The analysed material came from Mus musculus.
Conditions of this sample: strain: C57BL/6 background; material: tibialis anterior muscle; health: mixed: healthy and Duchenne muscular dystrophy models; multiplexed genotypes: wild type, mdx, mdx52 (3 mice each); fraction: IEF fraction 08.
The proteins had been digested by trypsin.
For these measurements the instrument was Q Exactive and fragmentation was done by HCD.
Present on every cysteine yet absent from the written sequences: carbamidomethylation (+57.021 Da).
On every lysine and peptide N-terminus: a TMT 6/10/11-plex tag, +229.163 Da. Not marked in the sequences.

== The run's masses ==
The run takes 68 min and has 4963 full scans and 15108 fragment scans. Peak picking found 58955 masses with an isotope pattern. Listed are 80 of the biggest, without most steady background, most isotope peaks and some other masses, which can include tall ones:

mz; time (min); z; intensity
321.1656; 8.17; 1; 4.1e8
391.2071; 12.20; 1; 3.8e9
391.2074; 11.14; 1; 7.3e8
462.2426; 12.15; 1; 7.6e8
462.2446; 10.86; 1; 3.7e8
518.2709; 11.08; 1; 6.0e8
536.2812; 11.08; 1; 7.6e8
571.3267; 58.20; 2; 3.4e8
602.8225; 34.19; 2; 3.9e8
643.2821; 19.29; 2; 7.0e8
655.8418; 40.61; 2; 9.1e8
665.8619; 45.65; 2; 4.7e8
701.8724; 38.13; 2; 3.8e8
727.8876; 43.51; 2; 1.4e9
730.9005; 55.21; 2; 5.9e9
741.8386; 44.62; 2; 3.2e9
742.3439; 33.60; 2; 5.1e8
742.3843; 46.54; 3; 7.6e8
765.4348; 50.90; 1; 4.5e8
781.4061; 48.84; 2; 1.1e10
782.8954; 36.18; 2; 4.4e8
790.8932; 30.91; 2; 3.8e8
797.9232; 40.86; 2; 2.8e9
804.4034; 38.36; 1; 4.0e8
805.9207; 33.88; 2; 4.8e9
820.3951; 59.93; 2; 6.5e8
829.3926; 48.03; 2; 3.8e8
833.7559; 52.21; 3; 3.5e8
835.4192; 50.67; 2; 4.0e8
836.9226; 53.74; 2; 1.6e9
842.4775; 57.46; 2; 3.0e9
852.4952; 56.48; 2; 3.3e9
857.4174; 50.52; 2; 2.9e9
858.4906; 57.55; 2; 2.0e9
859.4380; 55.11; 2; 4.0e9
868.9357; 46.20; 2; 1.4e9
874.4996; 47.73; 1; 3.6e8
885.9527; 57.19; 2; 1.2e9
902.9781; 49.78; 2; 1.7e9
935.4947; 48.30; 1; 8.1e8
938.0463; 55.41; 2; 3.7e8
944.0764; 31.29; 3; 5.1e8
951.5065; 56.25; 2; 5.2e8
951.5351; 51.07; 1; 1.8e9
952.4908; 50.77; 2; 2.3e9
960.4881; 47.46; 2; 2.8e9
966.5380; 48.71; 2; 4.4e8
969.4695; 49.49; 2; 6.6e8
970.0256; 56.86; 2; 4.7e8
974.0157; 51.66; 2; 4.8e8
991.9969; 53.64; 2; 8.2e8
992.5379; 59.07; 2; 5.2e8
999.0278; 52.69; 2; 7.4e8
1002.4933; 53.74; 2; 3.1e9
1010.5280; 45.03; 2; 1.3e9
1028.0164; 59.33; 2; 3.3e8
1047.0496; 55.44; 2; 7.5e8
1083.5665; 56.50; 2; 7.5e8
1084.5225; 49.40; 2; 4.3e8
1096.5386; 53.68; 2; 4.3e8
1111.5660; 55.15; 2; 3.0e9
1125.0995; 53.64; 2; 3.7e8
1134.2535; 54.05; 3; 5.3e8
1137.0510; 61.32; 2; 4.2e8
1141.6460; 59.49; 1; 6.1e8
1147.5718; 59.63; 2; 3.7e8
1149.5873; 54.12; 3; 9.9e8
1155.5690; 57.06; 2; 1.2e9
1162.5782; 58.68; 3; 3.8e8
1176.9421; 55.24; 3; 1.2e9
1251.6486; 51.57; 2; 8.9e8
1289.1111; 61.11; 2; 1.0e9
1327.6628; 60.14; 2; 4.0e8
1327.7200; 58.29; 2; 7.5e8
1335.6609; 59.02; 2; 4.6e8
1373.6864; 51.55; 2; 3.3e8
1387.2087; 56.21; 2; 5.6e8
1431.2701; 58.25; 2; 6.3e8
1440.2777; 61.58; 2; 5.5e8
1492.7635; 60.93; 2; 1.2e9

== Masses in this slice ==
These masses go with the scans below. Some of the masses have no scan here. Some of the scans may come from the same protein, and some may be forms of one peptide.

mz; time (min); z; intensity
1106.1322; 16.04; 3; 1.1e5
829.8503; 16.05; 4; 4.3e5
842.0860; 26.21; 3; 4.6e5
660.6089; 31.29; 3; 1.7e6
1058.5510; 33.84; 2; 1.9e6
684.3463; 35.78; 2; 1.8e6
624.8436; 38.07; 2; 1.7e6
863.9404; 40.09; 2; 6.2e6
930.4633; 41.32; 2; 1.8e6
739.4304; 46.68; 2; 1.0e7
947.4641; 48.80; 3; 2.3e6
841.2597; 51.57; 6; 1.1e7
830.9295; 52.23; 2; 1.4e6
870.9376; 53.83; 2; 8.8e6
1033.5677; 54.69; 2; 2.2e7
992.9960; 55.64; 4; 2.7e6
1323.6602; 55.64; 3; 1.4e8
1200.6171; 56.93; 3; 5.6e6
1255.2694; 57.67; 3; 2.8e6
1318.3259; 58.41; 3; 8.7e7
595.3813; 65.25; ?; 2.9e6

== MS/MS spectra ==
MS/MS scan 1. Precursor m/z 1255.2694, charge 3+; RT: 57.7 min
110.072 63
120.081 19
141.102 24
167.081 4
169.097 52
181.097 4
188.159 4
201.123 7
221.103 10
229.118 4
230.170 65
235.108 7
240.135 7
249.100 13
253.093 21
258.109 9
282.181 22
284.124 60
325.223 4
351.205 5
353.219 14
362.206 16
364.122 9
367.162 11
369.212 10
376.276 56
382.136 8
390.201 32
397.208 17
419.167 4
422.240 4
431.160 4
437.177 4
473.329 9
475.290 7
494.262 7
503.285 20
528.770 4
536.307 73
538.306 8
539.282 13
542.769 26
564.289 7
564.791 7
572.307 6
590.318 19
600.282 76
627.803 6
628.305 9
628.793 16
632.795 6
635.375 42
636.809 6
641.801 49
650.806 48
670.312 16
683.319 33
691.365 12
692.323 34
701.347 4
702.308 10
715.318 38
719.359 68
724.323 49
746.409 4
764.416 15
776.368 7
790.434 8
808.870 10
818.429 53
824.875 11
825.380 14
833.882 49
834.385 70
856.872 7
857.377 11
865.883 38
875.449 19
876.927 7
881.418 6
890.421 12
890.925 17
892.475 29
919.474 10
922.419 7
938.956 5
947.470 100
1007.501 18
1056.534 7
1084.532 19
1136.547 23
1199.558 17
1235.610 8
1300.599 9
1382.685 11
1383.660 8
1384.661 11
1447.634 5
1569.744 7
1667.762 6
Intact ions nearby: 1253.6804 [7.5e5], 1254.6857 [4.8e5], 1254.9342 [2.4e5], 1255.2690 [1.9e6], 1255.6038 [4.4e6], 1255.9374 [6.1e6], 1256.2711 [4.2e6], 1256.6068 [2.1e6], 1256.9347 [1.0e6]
Fragment ions: 110.072 = imm. H, 120.081 = imm. F, 141.102 = internal PA-28, 169.097 = internal PA, 201.123 = internal LS, 229.118 = internal EV, 230.170 = cleaved tag, 253.093 = internal HD, 258.109 = internal QE, 282.181 = internal LPA, 284.124 = internal PAD, 353.219 = internal PAIA, 362.206 = a1, 364.122 = internal EHD-18, 376.276 = y1, 382.136 = internal EHD, 390.201 = b1, 397.208 = internal PADL, 431.160 = internal M[+15.9949]PAD, 475.290 = a2, 494.262 = internal PADLP, 503.285 = b2, 536.307 = y2, 539.282 = internal PAIAAD, 542.769 = b7^2+, 572.307 = b3-18, 590.318 = b3, 600.282 = b8^2+, 635.375 = y3, 641.801 = b9-18^2+, 650.806 = b9^2+, 691.365 = a4, 701.347 = b4-18, 715.318 = b10-18^2+, 719.359 = b4, 724.323 = b10^2+, 746.409 = y4-18, 764.416 = y4, 776.368 = y11-17^2+, 790.434 = a5, 818.429 = b5, 856.872 = b13-18^2+, 857.377 = b13-18^2+ 13C, 865.883 = b13^2+, 875.449 = y5-17, 892.475 = y5, 919.474 = a6, 922.419 = b14^2+, 947.470 = b6, 1007.501 = y6, 1056.534 = a7, 1084.532 = b7, 1136.547 = y7, 1199.558 = b8, 1235.610 = y8, 1300.599 = b9, 1382.685 = y9, 1447.634 = b10
Putative IDs:
1. CLSEVEHDTM[+15.9949]PADLPAIAADFVEDQEVCK 0.99
Source protein: Albumin (Alb, P07724)

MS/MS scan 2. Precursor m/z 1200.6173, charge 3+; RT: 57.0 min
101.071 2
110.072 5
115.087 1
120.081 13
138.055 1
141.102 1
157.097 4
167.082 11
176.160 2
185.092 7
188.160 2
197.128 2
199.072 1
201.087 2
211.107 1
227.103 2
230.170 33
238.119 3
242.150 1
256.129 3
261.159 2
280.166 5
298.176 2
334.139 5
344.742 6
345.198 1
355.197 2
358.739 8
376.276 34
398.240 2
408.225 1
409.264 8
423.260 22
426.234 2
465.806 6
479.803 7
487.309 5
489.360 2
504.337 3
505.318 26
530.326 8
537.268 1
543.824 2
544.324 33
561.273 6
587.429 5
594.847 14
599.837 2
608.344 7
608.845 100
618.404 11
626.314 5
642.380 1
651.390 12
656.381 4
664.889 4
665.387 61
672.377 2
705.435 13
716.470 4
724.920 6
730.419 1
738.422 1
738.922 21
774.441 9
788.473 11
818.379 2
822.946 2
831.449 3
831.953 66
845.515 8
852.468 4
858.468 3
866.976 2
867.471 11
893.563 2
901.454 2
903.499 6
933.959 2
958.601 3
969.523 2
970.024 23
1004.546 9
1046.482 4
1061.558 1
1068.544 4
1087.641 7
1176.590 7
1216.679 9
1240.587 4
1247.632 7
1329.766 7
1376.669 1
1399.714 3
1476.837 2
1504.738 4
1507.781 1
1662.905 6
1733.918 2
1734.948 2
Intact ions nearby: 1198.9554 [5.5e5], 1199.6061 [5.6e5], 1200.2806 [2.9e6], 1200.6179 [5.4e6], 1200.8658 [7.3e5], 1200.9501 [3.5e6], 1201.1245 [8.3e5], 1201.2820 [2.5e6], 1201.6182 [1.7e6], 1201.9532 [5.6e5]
Fragment ions: 120.081 = imm. F, 157.097 = internal PS-28, 167.082 = internal PS-18, 185.092 = internal PS, 201.087 = internal AE, 230.170 = cleaved tag, 238.119 = internal APS-18, 242.150 = internal LGA, 256.129 = internal APS, 261.159 = internal LF, 280.166 = internal PSL-18, 298.176 = internal PSL, 334.139 = internal FAD, 355.197 = internal PSLG, 358.739 = b2^2+, 376.276 = y1, 423.260 = b3^2+, 426.234 = internal PSLGA, 479.803 = b4^2+, 487.309 = y2-18, 505.318 = y2, 544.324 = b5^2+, 587.429 = b1, 599.837 = b6-18^2+, 608.845 = b6^2+, 618.404 = y3, 656.381 = b7-18^2+, 665.387 = b7^2+, 705.435 = y4, 716.470 = b2, 738.922 = b8^2+, 774.441 = b9^2+, 788.473 = y5-64, 822.946 = b10-18^2+, 831.953 = b10^2+, 845.515 = b3, 852.468 = y5, 858.468 = b11-18^2+, 867.471 = b11^2+, 903.499 = y6-64, 958.601 = b4, 1004.546 = y7-64, 1068.544 = y7, 1087.641 = b5, 1176.590 = y9-64, 1216.679 = b6, 1240.587 = y9, 1247.632 = y10-64, 1329.766 = b7, 1376.669 = y11-64, 1476.837 = b8, 1504.738 = y13-64, 1662.905 = b10
Putative IDs:
1. KEELEELFADAPSLGAEAGDTDM[+15.9949]SIEK as its M+1 isotope 0.99
Source protein: Spectrin beta chain, erythrocytic (Sptb, P15508)

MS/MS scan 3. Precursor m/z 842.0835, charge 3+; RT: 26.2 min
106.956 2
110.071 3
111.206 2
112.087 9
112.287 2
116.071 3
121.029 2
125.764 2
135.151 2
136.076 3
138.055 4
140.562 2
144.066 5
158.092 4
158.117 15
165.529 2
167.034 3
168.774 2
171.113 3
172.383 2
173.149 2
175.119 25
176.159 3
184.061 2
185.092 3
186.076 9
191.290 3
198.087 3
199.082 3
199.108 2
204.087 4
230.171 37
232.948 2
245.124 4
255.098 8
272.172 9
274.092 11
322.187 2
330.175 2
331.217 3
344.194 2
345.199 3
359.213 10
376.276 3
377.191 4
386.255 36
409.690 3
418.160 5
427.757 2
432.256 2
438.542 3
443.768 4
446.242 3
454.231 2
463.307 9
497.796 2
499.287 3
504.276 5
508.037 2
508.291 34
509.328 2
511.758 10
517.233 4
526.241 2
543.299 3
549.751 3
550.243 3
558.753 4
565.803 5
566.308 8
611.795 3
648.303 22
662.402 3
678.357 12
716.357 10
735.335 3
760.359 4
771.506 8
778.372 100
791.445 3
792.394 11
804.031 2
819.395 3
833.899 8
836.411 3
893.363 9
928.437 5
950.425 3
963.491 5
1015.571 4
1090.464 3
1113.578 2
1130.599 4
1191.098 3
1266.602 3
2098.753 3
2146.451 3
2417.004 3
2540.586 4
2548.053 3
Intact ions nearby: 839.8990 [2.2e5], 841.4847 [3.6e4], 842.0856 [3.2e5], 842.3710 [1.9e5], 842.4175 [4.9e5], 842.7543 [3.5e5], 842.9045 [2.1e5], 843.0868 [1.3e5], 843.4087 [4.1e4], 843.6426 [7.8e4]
Fragment ions: 112.087 = imm. R-17, 158.092 = y1-17, 175.119 = y1, 230.171 = cleaved tag, 272.172 = y2, 331.217 = a1, 359.213 = b1, 386.255 = y5^2+, 418.160 = internal DSTN, 443.768 = y6^2+, 446.242 = b2, 499.287 = y7-18^2+, 508.291 = y7^2+, 565.803 = y8^2+, 648.303 = b4, 678.357 = y10-17^2+, 735.335 = b5, 771.506 = y5, 836.411 = precursor-17^3+, 950.425 = b7, 1015.571 = y7, 1113.578 = y8-17, 1130.599 = y8
Putative IDs:
1. ESSDSTNTTIEDEDAKAPR 0.99
Source protein: calcium/calmodulin-dependent protein kinase (Camk2b, Q5SVJ0)

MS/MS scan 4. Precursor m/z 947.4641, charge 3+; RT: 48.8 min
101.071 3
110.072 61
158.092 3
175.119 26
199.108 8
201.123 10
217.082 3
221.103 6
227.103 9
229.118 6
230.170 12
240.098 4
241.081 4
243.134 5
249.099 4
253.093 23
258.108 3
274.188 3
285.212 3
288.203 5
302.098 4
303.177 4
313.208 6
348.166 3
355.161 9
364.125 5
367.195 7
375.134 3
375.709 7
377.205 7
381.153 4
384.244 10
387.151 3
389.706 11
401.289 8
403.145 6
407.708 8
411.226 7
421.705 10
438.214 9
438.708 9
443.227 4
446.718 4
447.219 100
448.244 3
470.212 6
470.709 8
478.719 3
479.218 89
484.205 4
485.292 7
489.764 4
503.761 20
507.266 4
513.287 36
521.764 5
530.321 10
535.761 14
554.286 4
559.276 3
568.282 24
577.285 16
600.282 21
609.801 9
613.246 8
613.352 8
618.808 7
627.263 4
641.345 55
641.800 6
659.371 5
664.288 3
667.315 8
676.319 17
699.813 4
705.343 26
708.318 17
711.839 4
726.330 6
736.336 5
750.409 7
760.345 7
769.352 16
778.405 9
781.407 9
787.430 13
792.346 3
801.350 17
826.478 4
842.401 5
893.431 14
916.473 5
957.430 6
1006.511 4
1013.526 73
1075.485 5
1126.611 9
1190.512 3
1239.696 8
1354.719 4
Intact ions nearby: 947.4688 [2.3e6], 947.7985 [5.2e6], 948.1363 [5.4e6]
Fragment ions: 101.071 = imm. Q, 110.072 = imm. H, 158.092 = y1-17, 175.119 = y1, 199.108 = internal PE-28, 201.123 = internal DL-28, 217.082 = internal TD, 227.103 = internal PE, 229.118 = internal DL, 230.170 = cleaved tag, 240.098 = internal EQ-18, 243.134 = internal LE, 253.093 = internal HD, 258.108 = internal EQ, 288.203 = y2, 302.098 = internal DAD, 355.161 = internal PEQ, 377.205 = b1, 381.153 = internal QHD, 384.244 = b2-64, 387.151 = internal EQE, 401.289 = y3, 403.145 = internal TDAD, 421.705 = b5^2+, 448.244 = b2, 470.212 = b6-18^2+, 470.709 = b6-17^2+, 479.218 = b6^2+, 484.205 = internal PEQE, 507.266 = y8^2+, 513.287 = b3-64, 535.761 = b7^2+, 559.276 = b3-18, 577.285 = b3, 600.282 = b8^2+, 613.246 = internal PEQEE, 641.345 = b4-64, 641.800 = b9-18^2+, 659.371 = y5, 705.343 = b4, 708.318 = b10^2+, 726.330 = internal PEQEEI, 778.405 = b5-64, 787.430 = y6, 792.346 = b12-18^2+, 801.350 = b12^2+, 842.401 = b5, 893.431 = b6-64, 916.473 = y7, 957.430 = b6, 1006.511 = b7-64, 1013.526 = y8, 1126.611 = y9, 1239.696 = y10, 1354.719 = y11
Putative IDs:
1. M[+15.9949]AEQHDLETDADLLPEQEEIIR 0.99
Source protein: Proteasome adapter and scaffold protein ECM29 (Ecpas, Q6PDI5)

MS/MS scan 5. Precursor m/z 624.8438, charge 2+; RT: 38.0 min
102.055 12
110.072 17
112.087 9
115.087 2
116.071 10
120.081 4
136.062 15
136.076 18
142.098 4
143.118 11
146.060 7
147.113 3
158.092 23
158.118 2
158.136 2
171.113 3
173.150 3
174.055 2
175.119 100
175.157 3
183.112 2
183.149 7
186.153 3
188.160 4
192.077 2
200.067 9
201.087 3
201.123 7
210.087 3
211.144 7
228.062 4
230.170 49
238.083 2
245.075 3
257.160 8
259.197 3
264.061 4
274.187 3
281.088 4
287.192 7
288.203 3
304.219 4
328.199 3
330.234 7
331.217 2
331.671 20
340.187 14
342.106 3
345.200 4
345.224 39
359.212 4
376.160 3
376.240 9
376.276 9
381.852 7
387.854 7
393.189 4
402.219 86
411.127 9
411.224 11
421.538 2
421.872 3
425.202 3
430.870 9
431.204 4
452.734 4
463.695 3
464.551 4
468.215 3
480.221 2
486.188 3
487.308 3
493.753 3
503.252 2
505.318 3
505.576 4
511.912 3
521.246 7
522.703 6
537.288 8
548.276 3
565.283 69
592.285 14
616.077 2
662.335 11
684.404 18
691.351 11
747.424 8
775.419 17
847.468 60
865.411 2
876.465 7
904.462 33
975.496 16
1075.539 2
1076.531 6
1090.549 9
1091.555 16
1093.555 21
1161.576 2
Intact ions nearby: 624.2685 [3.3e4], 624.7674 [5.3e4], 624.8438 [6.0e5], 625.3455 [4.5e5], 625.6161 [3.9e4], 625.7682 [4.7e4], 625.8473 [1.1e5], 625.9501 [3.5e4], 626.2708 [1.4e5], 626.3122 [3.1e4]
Fragment ions: 102.055 = imm. E, 112.087 = imm. R-17, 136.076 = imm. Y, 143.118 = internal AV-28, 158.092 = y1-17, 171.113 = internal AV, 175.119 = y1, 183.149 = internal PL-28, 201.087 = internal EA, 211.144 = internal PL, 230.170 = cleaved tag, 257.160 = y2-17, 259.197 = a1, 274.187 = y2, 287.192 = b1, 328.199 = y3-17, 340.187 = internal PLE, 345.224 = y3, 402.219 = b2, 411.224 = internal PLEA, 503.252 = internal YPLE, 537.288 = a3, 565.283 = b3, 662.335 = b4, 684.404 = y6, 747.424 = a5, 775.419 = b5, 847.468 = y7, 876.465 = a6, 904.462 = b6, 975.496 = b7
Putative IDs:
1. GDYPLEAVR 0.99
Source protein: Pyruvate kinase PKM (Pkm, P52480)

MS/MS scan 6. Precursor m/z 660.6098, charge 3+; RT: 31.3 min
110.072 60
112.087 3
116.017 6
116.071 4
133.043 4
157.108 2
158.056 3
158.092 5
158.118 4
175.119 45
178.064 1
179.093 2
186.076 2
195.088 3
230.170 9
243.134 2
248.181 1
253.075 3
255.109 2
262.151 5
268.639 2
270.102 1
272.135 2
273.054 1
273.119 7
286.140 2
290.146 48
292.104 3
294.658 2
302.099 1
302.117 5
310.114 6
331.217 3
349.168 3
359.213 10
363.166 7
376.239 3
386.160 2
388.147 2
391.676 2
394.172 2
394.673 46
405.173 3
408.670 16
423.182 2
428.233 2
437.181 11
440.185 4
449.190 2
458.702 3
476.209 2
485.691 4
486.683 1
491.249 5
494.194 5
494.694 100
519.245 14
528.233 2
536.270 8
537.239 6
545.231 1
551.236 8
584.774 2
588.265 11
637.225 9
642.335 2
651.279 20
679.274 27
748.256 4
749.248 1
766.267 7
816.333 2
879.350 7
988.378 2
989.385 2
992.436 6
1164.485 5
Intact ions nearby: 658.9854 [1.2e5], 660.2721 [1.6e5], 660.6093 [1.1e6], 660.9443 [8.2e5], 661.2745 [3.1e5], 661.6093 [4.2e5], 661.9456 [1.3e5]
Fragment ions: none made
Putative IDs: none found

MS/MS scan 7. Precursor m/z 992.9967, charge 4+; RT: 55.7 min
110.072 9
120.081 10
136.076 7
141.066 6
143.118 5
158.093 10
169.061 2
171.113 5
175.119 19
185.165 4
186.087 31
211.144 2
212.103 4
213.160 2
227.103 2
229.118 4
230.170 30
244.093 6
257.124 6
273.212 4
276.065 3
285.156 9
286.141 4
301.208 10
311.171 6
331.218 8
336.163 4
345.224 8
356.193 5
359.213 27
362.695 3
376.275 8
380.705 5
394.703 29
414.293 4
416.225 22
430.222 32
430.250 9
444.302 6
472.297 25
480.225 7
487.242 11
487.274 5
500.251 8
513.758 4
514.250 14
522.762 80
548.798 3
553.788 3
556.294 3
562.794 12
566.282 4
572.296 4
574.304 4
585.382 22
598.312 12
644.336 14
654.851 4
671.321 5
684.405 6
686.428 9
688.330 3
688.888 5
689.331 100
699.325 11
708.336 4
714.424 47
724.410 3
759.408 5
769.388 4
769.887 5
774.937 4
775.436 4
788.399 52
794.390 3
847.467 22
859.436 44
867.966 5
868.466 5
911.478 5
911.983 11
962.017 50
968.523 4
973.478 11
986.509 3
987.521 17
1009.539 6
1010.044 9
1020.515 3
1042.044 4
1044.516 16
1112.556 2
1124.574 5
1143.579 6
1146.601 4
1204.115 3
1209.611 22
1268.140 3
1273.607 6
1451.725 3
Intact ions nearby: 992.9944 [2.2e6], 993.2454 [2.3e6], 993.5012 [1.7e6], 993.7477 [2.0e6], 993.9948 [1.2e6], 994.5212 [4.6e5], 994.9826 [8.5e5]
Relative to scan 5, this peptide measures about 2720.28 Da heavier. Recurring here: scan 5's y1, y3, y6 and y7.
Fragment ions: 136.076 = imm. Y, 158.093 = y1-17, 175.119 = y1, 230.170 = cleaved tag, 244.093 = internal DGA, 257.124 = internal ANA, 273.212 = a1, 285.156 = internal VAN, 286.141 = internal DVA, 301.208 = b1, 345.224 = y3, 356.193 = internal VANA, 430.250 = b2, 487.274 = b3, 556.294 = b4-18, 574.304 = b4, 671.321 = b5-18, 684.405 = y6, 688.888 = y10^2+, 689.331 = b5, 724.410 = y11^2+, 774.937 = y12^2+, 775.436 = y12^2+ 13C, 788.399 = b6, 847.467 = y7, 859.436 = b7, 867.966 = y14^2+, 868.466 = y14^2+ 13C, 911.478 = y15^2+, 911.983 = y15^2+ 13C, 973.478 = b8, 1044.516 = b9, 1143.579 = b10
Putative IDs:
1. AEGSDVANAVLDGADCIM[+15.9949]LSGETAKGDYPLEAVR 0.99
Source protein: Pyruvate kinase PKM (Pkm, P52480)

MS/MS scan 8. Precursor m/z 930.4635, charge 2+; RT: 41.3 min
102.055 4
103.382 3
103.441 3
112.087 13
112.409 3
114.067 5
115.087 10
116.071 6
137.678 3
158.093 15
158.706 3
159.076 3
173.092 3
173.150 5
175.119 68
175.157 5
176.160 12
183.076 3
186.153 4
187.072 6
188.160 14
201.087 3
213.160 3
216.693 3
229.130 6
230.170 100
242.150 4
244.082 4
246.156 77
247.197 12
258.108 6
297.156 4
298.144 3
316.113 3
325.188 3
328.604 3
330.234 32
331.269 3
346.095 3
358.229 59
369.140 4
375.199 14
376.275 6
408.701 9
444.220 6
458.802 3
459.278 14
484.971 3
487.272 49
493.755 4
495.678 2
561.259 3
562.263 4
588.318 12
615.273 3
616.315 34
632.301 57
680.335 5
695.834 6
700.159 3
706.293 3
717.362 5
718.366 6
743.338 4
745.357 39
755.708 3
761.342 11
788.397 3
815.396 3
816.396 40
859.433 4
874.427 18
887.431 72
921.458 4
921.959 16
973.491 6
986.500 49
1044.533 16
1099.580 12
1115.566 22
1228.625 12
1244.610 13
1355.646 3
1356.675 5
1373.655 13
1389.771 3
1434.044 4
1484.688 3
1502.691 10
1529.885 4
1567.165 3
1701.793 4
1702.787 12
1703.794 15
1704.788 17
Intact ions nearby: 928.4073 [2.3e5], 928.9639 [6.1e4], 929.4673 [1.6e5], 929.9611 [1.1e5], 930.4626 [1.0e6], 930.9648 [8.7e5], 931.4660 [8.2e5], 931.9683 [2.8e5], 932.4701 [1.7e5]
Fragment ions: 102.055 = imm. E, 112.087 = imm. R-17, 158.093 = y1-17, 159.076 = internal GE-28, 173.092 = internal EA-28, 175.119 = y1, 183.076 = internal EA-18, 187.072 = internal GE, 201.087 = internal EA, 213.160 = internal VL, 229.130 = y2-17, 230.170 = cleaved tag, 242.150 = internal AAV, 246.156 = y2, 258.108 = internal EAG, 316.113 = internal GEE, 330.234 = a1, 358.229 = b1, 375.199 = y3, 459.278 = a2, 487.272 = b2, 561.259 = y5, 588.318 = a3, 615.273 = y6-17, 616.315 = b3, 632.301 = y6, 717.362 = a4, 743.338 = y7-18, 745.357 = b4, 761.342 = y7, 788.397 = a5, 816.396 = b5, 859.433 = a6, 874.427 = y8, 887.431 = b6, 921.458 = precursor-18^2+, 973.491 = y9, 986.500 = b7, 1044.533 = y10, 1099.580 = b8, 1115.566 = y11, 1228.625 = b9, 1244.610 = y12, 1355.646 = y13-18, 1356.675 = b11, 1373.655 = y13, 1484.688 = y14-18, 1502.691 = y14
Putative IDs:
1. QEEEAAVLEAGEEAR 0.99
Source protein: Myosin-14 (Myh14, Q6URW6)

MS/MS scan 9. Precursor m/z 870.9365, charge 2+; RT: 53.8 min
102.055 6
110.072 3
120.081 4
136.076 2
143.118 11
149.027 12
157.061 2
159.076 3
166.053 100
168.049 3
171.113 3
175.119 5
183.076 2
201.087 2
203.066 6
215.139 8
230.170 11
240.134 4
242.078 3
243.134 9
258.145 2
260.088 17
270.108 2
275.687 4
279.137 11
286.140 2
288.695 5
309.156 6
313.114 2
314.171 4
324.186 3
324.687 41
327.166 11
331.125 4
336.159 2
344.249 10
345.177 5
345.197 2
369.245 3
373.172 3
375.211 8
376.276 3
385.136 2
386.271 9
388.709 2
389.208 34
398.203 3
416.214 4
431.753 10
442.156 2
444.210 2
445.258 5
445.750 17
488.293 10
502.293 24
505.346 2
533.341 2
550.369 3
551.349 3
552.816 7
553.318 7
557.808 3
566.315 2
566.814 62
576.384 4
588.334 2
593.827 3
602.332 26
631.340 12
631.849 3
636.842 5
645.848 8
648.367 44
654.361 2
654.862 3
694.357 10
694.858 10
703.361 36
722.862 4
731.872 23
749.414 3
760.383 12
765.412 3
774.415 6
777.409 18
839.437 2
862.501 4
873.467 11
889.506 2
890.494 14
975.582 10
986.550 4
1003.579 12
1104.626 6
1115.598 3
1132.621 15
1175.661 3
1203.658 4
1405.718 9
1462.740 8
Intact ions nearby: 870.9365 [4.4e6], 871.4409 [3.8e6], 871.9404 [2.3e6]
Fragment ions: 102.055 = imm. E, 120.081 = imm. F, 143.118 = internal GI-28, 159.076 = internal AS, 166.053 = y1, 171.113 = internal GI, 183.076 = internal EA-18, 201.087 = internal EA, 203.066 = internal SD, 215.139 = y2-64, 230.170 = cleaved tag, 242.078 = internal SDG-18, 243.134 = internal EI, 260.088 = internal SDG, 279.137 = y2, 286.140 = internal DGI, 314.171 = internal LEA, 331.125 = internal ASDG, 336.159 = y3, 373.172 = internal SDGI, 386.271 = b1, 502.293 = b6^2+, 505.346 = a2, 533.341 = b2, 557.808 = b7-18^2+, 566.814 = b7^2+, 602.332 = b8^2+, 631.340 = b3-17, 636.842 = b9-18^2+, 645.848 = b9^2+, 648.367 = b3, 694.357 = b10-18^2+, 694.858 = b10-18^2+ 13C, 703.361 = b10^2+, 722.862 = b11-18^2+, 731.872 = b11^2+, 749.414 = a4, 760.383 = b4-17, 777.409 = b4, 862.501 = a5, 873.467 = b5-17, 890.494 = b5, 975.582 = a6, 986.550 = b6-17, 1003.579 = b6, 1104.626 = a7, 1115.598 = b7-17, 1132.621 = b7, 1175.661 = a8, 1203.658 = b8, 1405.718 = b10, 1462.740 = b11
Putative IDs:
1. RFDEILEASDGIM[+15.9949] 0.99
Source protein: Pyruvate kinase PKM (Pkm, P52480)

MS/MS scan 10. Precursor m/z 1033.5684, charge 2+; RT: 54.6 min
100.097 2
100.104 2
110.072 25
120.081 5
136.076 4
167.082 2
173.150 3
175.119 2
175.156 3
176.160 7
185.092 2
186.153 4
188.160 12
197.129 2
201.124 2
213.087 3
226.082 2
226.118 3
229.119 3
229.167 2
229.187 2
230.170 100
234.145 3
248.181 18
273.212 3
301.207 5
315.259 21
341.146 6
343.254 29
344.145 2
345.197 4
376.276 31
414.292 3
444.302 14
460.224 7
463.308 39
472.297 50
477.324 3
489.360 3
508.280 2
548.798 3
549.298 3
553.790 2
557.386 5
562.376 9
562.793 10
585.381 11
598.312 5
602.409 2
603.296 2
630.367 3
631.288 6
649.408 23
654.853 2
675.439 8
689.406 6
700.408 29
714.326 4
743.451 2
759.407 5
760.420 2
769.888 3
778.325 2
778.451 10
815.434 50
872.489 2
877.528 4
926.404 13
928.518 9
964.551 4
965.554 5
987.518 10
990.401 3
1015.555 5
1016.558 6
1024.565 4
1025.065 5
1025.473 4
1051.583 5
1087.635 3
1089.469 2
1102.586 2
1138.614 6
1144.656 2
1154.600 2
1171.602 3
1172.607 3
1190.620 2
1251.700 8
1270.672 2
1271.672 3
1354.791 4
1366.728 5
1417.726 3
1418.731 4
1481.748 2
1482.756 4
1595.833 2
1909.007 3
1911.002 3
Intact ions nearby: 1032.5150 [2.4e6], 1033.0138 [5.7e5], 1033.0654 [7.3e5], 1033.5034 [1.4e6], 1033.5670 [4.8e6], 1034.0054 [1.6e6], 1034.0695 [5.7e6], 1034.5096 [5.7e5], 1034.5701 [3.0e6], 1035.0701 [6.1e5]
Fragment ions: 201.124 = internal LS, 229.119 = internal ID, 230.170 = cleaved tag, 315.259 = a1, 343.254 = b1, 344.145 = internal IDD, 376.276 = y1, 444.302 = a2, 463.308 = y2, 472.297 = b2, 557.386 = a3, 562.376 = y3, 585.381 = b3, 649.408 = y4, 700.408 = b4, 778.451 = y5, 815.434 = b5, 928.518 = b6, 964.551 = y7, 965.554 = y7 13C, 1015.555 = b7, 1016.558 = b7 13C, 1024.565 = precursor-18^2+, 1025.065 = precursor-18^2+ 13C, 1051.583 = y8, 1102.586 = b8, 1138.614 = y9, 1171.602 = b9-18, 1172.607 = b9-18 13C, 1251.700 = y10, 1270.672 = b10-18, 1271.672 = b10-18 13C, 1366.728 = y11, 1417.726 = b11, 1418.731 = b11 13C, 1481.748 = y12
Putative IDs:
1. LEIDDLSSSVESVSK 0.99
Source protein: Myosin-3 (Myh3, P13541)

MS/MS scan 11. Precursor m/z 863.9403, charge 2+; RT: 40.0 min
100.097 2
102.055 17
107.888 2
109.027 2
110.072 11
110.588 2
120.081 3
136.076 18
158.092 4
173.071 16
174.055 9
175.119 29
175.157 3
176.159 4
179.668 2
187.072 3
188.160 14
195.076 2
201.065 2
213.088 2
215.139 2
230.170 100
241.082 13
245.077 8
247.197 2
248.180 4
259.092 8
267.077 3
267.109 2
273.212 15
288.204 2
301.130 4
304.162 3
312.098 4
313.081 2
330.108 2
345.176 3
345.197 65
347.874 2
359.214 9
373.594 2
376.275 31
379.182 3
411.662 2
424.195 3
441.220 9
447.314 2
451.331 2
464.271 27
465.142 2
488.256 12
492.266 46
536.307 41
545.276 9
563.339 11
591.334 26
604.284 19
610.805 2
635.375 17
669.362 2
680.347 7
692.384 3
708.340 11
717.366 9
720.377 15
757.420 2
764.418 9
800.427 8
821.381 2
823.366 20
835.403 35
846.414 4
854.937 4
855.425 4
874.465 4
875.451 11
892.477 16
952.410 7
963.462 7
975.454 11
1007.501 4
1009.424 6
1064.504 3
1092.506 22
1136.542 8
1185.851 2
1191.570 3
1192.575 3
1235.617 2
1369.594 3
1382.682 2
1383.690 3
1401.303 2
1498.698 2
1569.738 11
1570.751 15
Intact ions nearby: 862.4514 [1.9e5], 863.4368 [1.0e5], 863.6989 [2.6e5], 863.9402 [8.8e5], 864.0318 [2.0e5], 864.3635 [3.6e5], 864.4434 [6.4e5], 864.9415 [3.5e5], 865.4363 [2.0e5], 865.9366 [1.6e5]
Relative to scan 1, the neutral mass is about 2036.92 Da lighter. Recurring here: that scan's y2, y3, y4, y5, y6, y7, y8 and y9.
Fragment ions: 102.055 = imm. E, 120.081 = imm. F, 230.170 = cleaved tag, 245.077 = internal ED, 345.197 = b1, 376.275 = y1, 464.271 = a2, 492.266 = b2, 536.307 = y2, 563.339 = a3, 591.334 = b3, 635.375 = y3, 692.384 = a4, 720.377 = b4, 764.418 = y4, 835.403 = b5, 854.937 = precursor-18^2+, 855.425 = precursor-17^2+, 874.465 = y5-18, 875.451 = y5-17, 892.477 = y5, 963.462 = b6, 1007.501 = y6, 1064.504 = a7, 1092.506 = b7, 1136.542 = y7, 1191.570 = b8, 1192.575 = b8 13C, 1235.617 = y8, 1382.682 = y9, 1383.690 = y9 13C
Putative IDs:
1. DFVEDQEVCK 0.99
Source protein: Albumin (Alb, P07724)

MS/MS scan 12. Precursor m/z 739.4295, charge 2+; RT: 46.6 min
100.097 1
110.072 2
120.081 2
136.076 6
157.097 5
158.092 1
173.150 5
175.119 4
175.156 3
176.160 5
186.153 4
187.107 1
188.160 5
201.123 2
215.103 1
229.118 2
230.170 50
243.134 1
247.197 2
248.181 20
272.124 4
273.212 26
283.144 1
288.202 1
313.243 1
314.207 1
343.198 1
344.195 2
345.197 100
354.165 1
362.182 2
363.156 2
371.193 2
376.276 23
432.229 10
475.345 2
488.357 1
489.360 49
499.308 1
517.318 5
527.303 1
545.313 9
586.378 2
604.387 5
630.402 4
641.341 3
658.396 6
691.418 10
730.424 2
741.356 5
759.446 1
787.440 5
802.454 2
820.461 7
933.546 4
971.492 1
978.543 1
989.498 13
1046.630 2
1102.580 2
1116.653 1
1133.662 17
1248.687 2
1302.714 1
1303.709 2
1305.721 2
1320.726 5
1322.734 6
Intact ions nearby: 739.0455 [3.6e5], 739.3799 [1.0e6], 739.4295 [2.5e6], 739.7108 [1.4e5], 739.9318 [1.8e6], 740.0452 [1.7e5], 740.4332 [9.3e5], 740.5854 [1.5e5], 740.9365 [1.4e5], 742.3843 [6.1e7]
Fragment ions: 230.170 = cleaved tag, 314.207 = internal ISL, 345.197 = b1, 376.276 = y1, 517.318 = a3, 527.303 = b3-18, 545.313 = b3, 630.402 = a4, 658.396 = b4, 730.424 = precursor-18^2+, 802.454 = y5-18, 820.461 = y5, 933.546 = y6, 1102.580 = b8, 1133.662 = y8
Putative IDs:
1. DISLSVEEK 0.50
2. VSELETDVK 0.10
3. DSILSVEEK 0.05
Source protein: Phosphatidylethanolamine-binding protein 4 (Pebp4, Q9D9G2), if the peptide is right

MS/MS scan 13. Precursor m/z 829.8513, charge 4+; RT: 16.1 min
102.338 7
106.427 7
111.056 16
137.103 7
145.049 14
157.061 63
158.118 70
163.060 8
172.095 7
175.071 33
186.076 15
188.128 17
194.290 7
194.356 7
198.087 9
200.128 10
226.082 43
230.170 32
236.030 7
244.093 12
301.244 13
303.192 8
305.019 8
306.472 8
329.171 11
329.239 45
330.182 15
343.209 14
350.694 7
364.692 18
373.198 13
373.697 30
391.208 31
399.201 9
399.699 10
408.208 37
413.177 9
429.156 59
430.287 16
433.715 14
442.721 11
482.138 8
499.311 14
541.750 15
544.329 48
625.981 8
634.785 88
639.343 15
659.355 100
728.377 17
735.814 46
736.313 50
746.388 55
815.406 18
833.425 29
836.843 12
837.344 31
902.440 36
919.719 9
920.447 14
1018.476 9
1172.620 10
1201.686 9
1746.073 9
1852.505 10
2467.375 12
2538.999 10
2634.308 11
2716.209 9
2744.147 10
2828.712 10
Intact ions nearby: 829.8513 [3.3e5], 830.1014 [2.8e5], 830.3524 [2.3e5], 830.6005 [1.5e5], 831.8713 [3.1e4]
Fragment ions: 230.170 = cleaved tag, 301.244 = a1, 329.239 = b1, 343.209 = y3, 399.699 = y7-18^2+, 430.287 = b2, 499.311 = y4, 541.750 = y9^2+, 544.329 = b3, 634.785 = y11^2+, 659.355 = b4, 728.377 = b5-18, 735.814 = y13^2+, 736.313 = y13^2+ 13C, 746.388 = b5, 815.406 = b6-18, 833.425 = b6, 836.843 = y15^2+, 902.440 = b7-18, 920.447 = b7
Putative IDs:
1. VTNDSSSSSSSSSSDSDSDGEEHDSDRAPR 0.90
Source protein: NADH:ubiquinone oxidoreductase core subunit V3 (Ndufv3, Q3U422)

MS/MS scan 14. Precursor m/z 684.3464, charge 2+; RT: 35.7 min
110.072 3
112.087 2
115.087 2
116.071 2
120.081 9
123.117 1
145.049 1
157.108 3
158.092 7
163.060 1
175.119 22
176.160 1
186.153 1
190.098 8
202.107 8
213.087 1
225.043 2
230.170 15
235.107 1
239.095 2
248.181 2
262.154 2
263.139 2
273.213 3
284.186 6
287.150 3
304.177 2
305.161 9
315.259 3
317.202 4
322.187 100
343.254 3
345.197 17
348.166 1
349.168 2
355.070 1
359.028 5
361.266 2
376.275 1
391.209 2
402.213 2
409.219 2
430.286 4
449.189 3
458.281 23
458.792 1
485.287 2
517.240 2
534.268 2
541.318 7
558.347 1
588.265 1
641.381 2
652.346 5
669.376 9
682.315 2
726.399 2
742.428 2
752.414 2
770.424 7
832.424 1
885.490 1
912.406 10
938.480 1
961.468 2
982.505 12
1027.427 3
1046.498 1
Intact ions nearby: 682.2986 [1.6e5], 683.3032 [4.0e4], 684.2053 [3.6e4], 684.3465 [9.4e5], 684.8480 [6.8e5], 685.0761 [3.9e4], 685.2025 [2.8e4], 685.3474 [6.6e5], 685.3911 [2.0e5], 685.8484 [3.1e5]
Fragment ions: 112.087 = imm. R-17, 120.081 = imm. F, 157.108 = y1-18, 158.092 = y1-17, 175.119 = y1, 213.087 = internal PN[+0.9840], 230.170 = cleaved tag, 304.177 = y2-18, 305.161 = y2-17, 317.202 = a1, 322.187 = y2, 345.197 = b1, 430.286 = a2, 458.281 = b2, 517.240 = y4-17, 534.268 = y4, 541.318 = b3-64, 652.346 = precursor-64^2+, 669.376 = b4-64, 770.424 = b5-64, 982.505 = b7-64, 1046.498 = b7
Putative IDs:
1. DLM[+15.9949]QTPN[+0.9840]FR 0.99
Source protein: Glycerol-3-phosphate dehydrogenase [NAD(+)], cytoplasmic (Gpd1, P13707)

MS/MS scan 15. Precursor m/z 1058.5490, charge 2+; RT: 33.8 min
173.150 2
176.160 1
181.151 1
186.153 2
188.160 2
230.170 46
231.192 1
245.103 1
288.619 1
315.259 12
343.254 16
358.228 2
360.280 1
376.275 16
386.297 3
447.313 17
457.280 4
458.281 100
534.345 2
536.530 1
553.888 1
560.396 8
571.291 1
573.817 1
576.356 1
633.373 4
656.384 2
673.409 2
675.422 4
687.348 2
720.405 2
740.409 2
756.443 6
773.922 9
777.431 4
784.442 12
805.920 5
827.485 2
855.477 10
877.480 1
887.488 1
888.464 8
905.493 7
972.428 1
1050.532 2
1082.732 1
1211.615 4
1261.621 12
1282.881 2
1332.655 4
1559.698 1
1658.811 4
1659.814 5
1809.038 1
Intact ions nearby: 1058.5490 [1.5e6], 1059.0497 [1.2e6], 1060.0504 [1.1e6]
Fragment ions: 230.170 = cleaved tag, 315.259 = a1, 343.254 = b1, 376.275 = y1, 447.313 = y2, 458.281 = b2, 576.356 = y3, 633.373 = y4, 656.384 = b4, 720.405 = y5, 756.443 = a5, 777.431 = y6, 784.442 = b5, 827.485 = a6, 855.477 = b6, 887.488 = y7-18, 888.464 = y7-17, 905.493 = y7, 1211.615 = b10, 1261.621 = y11, 1332.655 = y12, 1658.811 = y15, 1659.814 = y15 13C
Putative IDs:
1. LDPTQAPSGN[+0.9840]QGSGEAK 0.98
Source protein: Myosin light chain kinase 2, skeletal/cardiac muscle (Mylk2, Q8VCR8)

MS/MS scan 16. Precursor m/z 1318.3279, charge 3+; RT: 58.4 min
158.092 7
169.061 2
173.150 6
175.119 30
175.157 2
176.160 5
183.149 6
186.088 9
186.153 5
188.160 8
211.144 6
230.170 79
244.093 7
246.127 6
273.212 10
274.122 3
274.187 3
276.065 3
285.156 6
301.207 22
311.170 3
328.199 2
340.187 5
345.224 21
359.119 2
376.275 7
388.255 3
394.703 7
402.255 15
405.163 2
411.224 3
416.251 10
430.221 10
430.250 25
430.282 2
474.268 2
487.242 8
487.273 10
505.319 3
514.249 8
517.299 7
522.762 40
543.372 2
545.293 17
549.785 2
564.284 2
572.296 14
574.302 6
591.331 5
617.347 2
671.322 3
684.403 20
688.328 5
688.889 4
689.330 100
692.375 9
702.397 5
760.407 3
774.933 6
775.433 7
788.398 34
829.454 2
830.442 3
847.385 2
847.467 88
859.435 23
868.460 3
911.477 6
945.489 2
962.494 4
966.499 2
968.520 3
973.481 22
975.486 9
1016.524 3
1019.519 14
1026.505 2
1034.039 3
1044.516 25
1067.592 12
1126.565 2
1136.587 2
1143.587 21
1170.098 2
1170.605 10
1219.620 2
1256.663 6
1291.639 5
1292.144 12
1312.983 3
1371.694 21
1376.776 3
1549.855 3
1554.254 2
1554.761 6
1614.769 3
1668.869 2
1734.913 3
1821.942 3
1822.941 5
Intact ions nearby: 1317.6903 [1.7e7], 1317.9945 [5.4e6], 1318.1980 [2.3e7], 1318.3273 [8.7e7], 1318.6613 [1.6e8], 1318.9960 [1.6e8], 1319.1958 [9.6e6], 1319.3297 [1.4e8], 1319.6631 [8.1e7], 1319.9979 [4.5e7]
Against scan 7, this peptide measures about 16.00 Da lighter. Shared peaks include scan 7's b10, y1, y3, y6, y7, y10^2+, y12^2+ and y15^2+.
Fragment ions: 158.092 = y1-17, 175.119 = y1, 183.149 = internal PL-28, 186.088 = internal AN, 211.144 = internal PL, 230.170 = cleaved tag, 244.093 = internal DGA, 246.127 = internal CI-28, 273.212 = a1, 274.122 = internal CI, 274.187 = y2, 276.065 = internal DC, 285.156 = internal VAN, 301.207 = b1, 328.199 = y3-17, 340.187 = internal PLE, 345.224 = y3, 359.119 = internal DGAD, 402.255 = a2, 405.163 = internal CIM, 411.224 = internal PLEA, 430.250 = b2, 474.268 = y4, 487.273 = b3, 574.302 = b4, 671.322 = b5-18, 684.403 = y6, 688.889 = y10^2+, 689.330 = b5, 760.407 = a6, 774.933 = y12^2+, 775.433 = y12^2+ 13C, 788.398 = b6, 829.454 = y7-18, 830.442 = y7-17, 847.467 = y7, 859.435 = b7, 911.477 = y15^2+, 945.489 = a8, 962.494 = y8, 973.481 = b8, 1016.524 = a9, 1019.519 = y9, 1026.505 = b9-18, 1044.516 = b9, 1126.565 = b10-17, 1143.587 = b10, 1170.098 = y19^2+, 1256.663 = b11, 1291.639 = y22^2+, 1292.144 = y22^2+ 13C, 1371.694 = b12, 1376.776 = y10, 1614.769 = b15, 1734.913 = y14, 1821.942 = y15, 1822.941 = y15 13C
Putative IDs:
1. AEGSDVANAVLDGADCIMLSGETAKGDYPLEAVR 0.99
Source protein: Pyruvate kinase PKM (Pkm, P52480)

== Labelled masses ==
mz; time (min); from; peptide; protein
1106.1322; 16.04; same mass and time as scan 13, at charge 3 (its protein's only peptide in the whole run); VTNDSSSSSSSSSSDSDSDGEEHDSDRAPR; Ndufv3 (rests on one peptide)
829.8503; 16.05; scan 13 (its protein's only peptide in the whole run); VTNDSSSSSSSSSSDSDSDGEEHDSDRAPR; Ndufv3 (rests on one peptide)
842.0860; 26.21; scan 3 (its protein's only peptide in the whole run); ESSDSTNTTIEDEDAKAPR; Camk2b (rests on one peptide)
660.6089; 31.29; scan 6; not assigned; -
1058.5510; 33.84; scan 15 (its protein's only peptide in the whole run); LDPTQAPSGN[+0.9840]QGSGEAK; Mylk2 (rests on one peptide)
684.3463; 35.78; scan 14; DLM[+15.9949]QTPN[+0.9840]FR; Gpd1
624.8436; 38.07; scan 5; GDYPLEAVR; Pkm
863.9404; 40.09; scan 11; DFVEDQEVCK; Alb
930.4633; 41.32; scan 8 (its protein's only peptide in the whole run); QEEEAAVLEAGEEAR; Myh14 (rests on one peptide)
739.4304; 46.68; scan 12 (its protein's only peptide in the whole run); DISLSVEEK (uncertain); Pebp4, if the peptide is right (rests on one peptide)
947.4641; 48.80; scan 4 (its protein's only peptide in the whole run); M[+15.9949]AEQHDLETDADLLPEQEEIIR; Ecpas (rests on one peptide)
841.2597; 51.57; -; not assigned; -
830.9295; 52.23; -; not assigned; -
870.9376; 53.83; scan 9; RFDEILEASDGIM[+15.9949]; Pkm
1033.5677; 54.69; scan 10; LEIDDLSSSVESVSK; Myh3
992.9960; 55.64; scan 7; AEGSDVANAVLDGADCIM[+15.9949]LSGETAKGDYPLEAVR; Pkm
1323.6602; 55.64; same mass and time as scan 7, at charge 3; AEGSDVANAVLDGADCIM[+15.9949]LSGETAKGDYPLEAVR; Pkm
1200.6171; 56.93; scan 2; KEELEELFADAPSLGAEAGDTDM[+15.9949]SIEK as its M+1 isotope; Sptb
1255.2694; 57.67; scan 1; CLSEVEHDTM[+15.9949]PADLPAIAADFVEDQEVCK; Alb
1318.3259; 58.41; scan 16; AEGSDVANAVLDGADCIMLSGETAKGDYPLEAVR; Pkm
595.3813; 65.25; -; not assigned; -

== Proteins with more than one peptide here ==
- Scans 1 and 11: 2 peptides of Albumin (Alb, P07724). These scans cover residues 313-341 of its 608 residues.
- Scans 5, 7, 9 and 16: 3 peptides of Pyruvate kinase PKM (Pkm, P52480). These scans cover residues 279-291 and 343-376 of its 531 residues.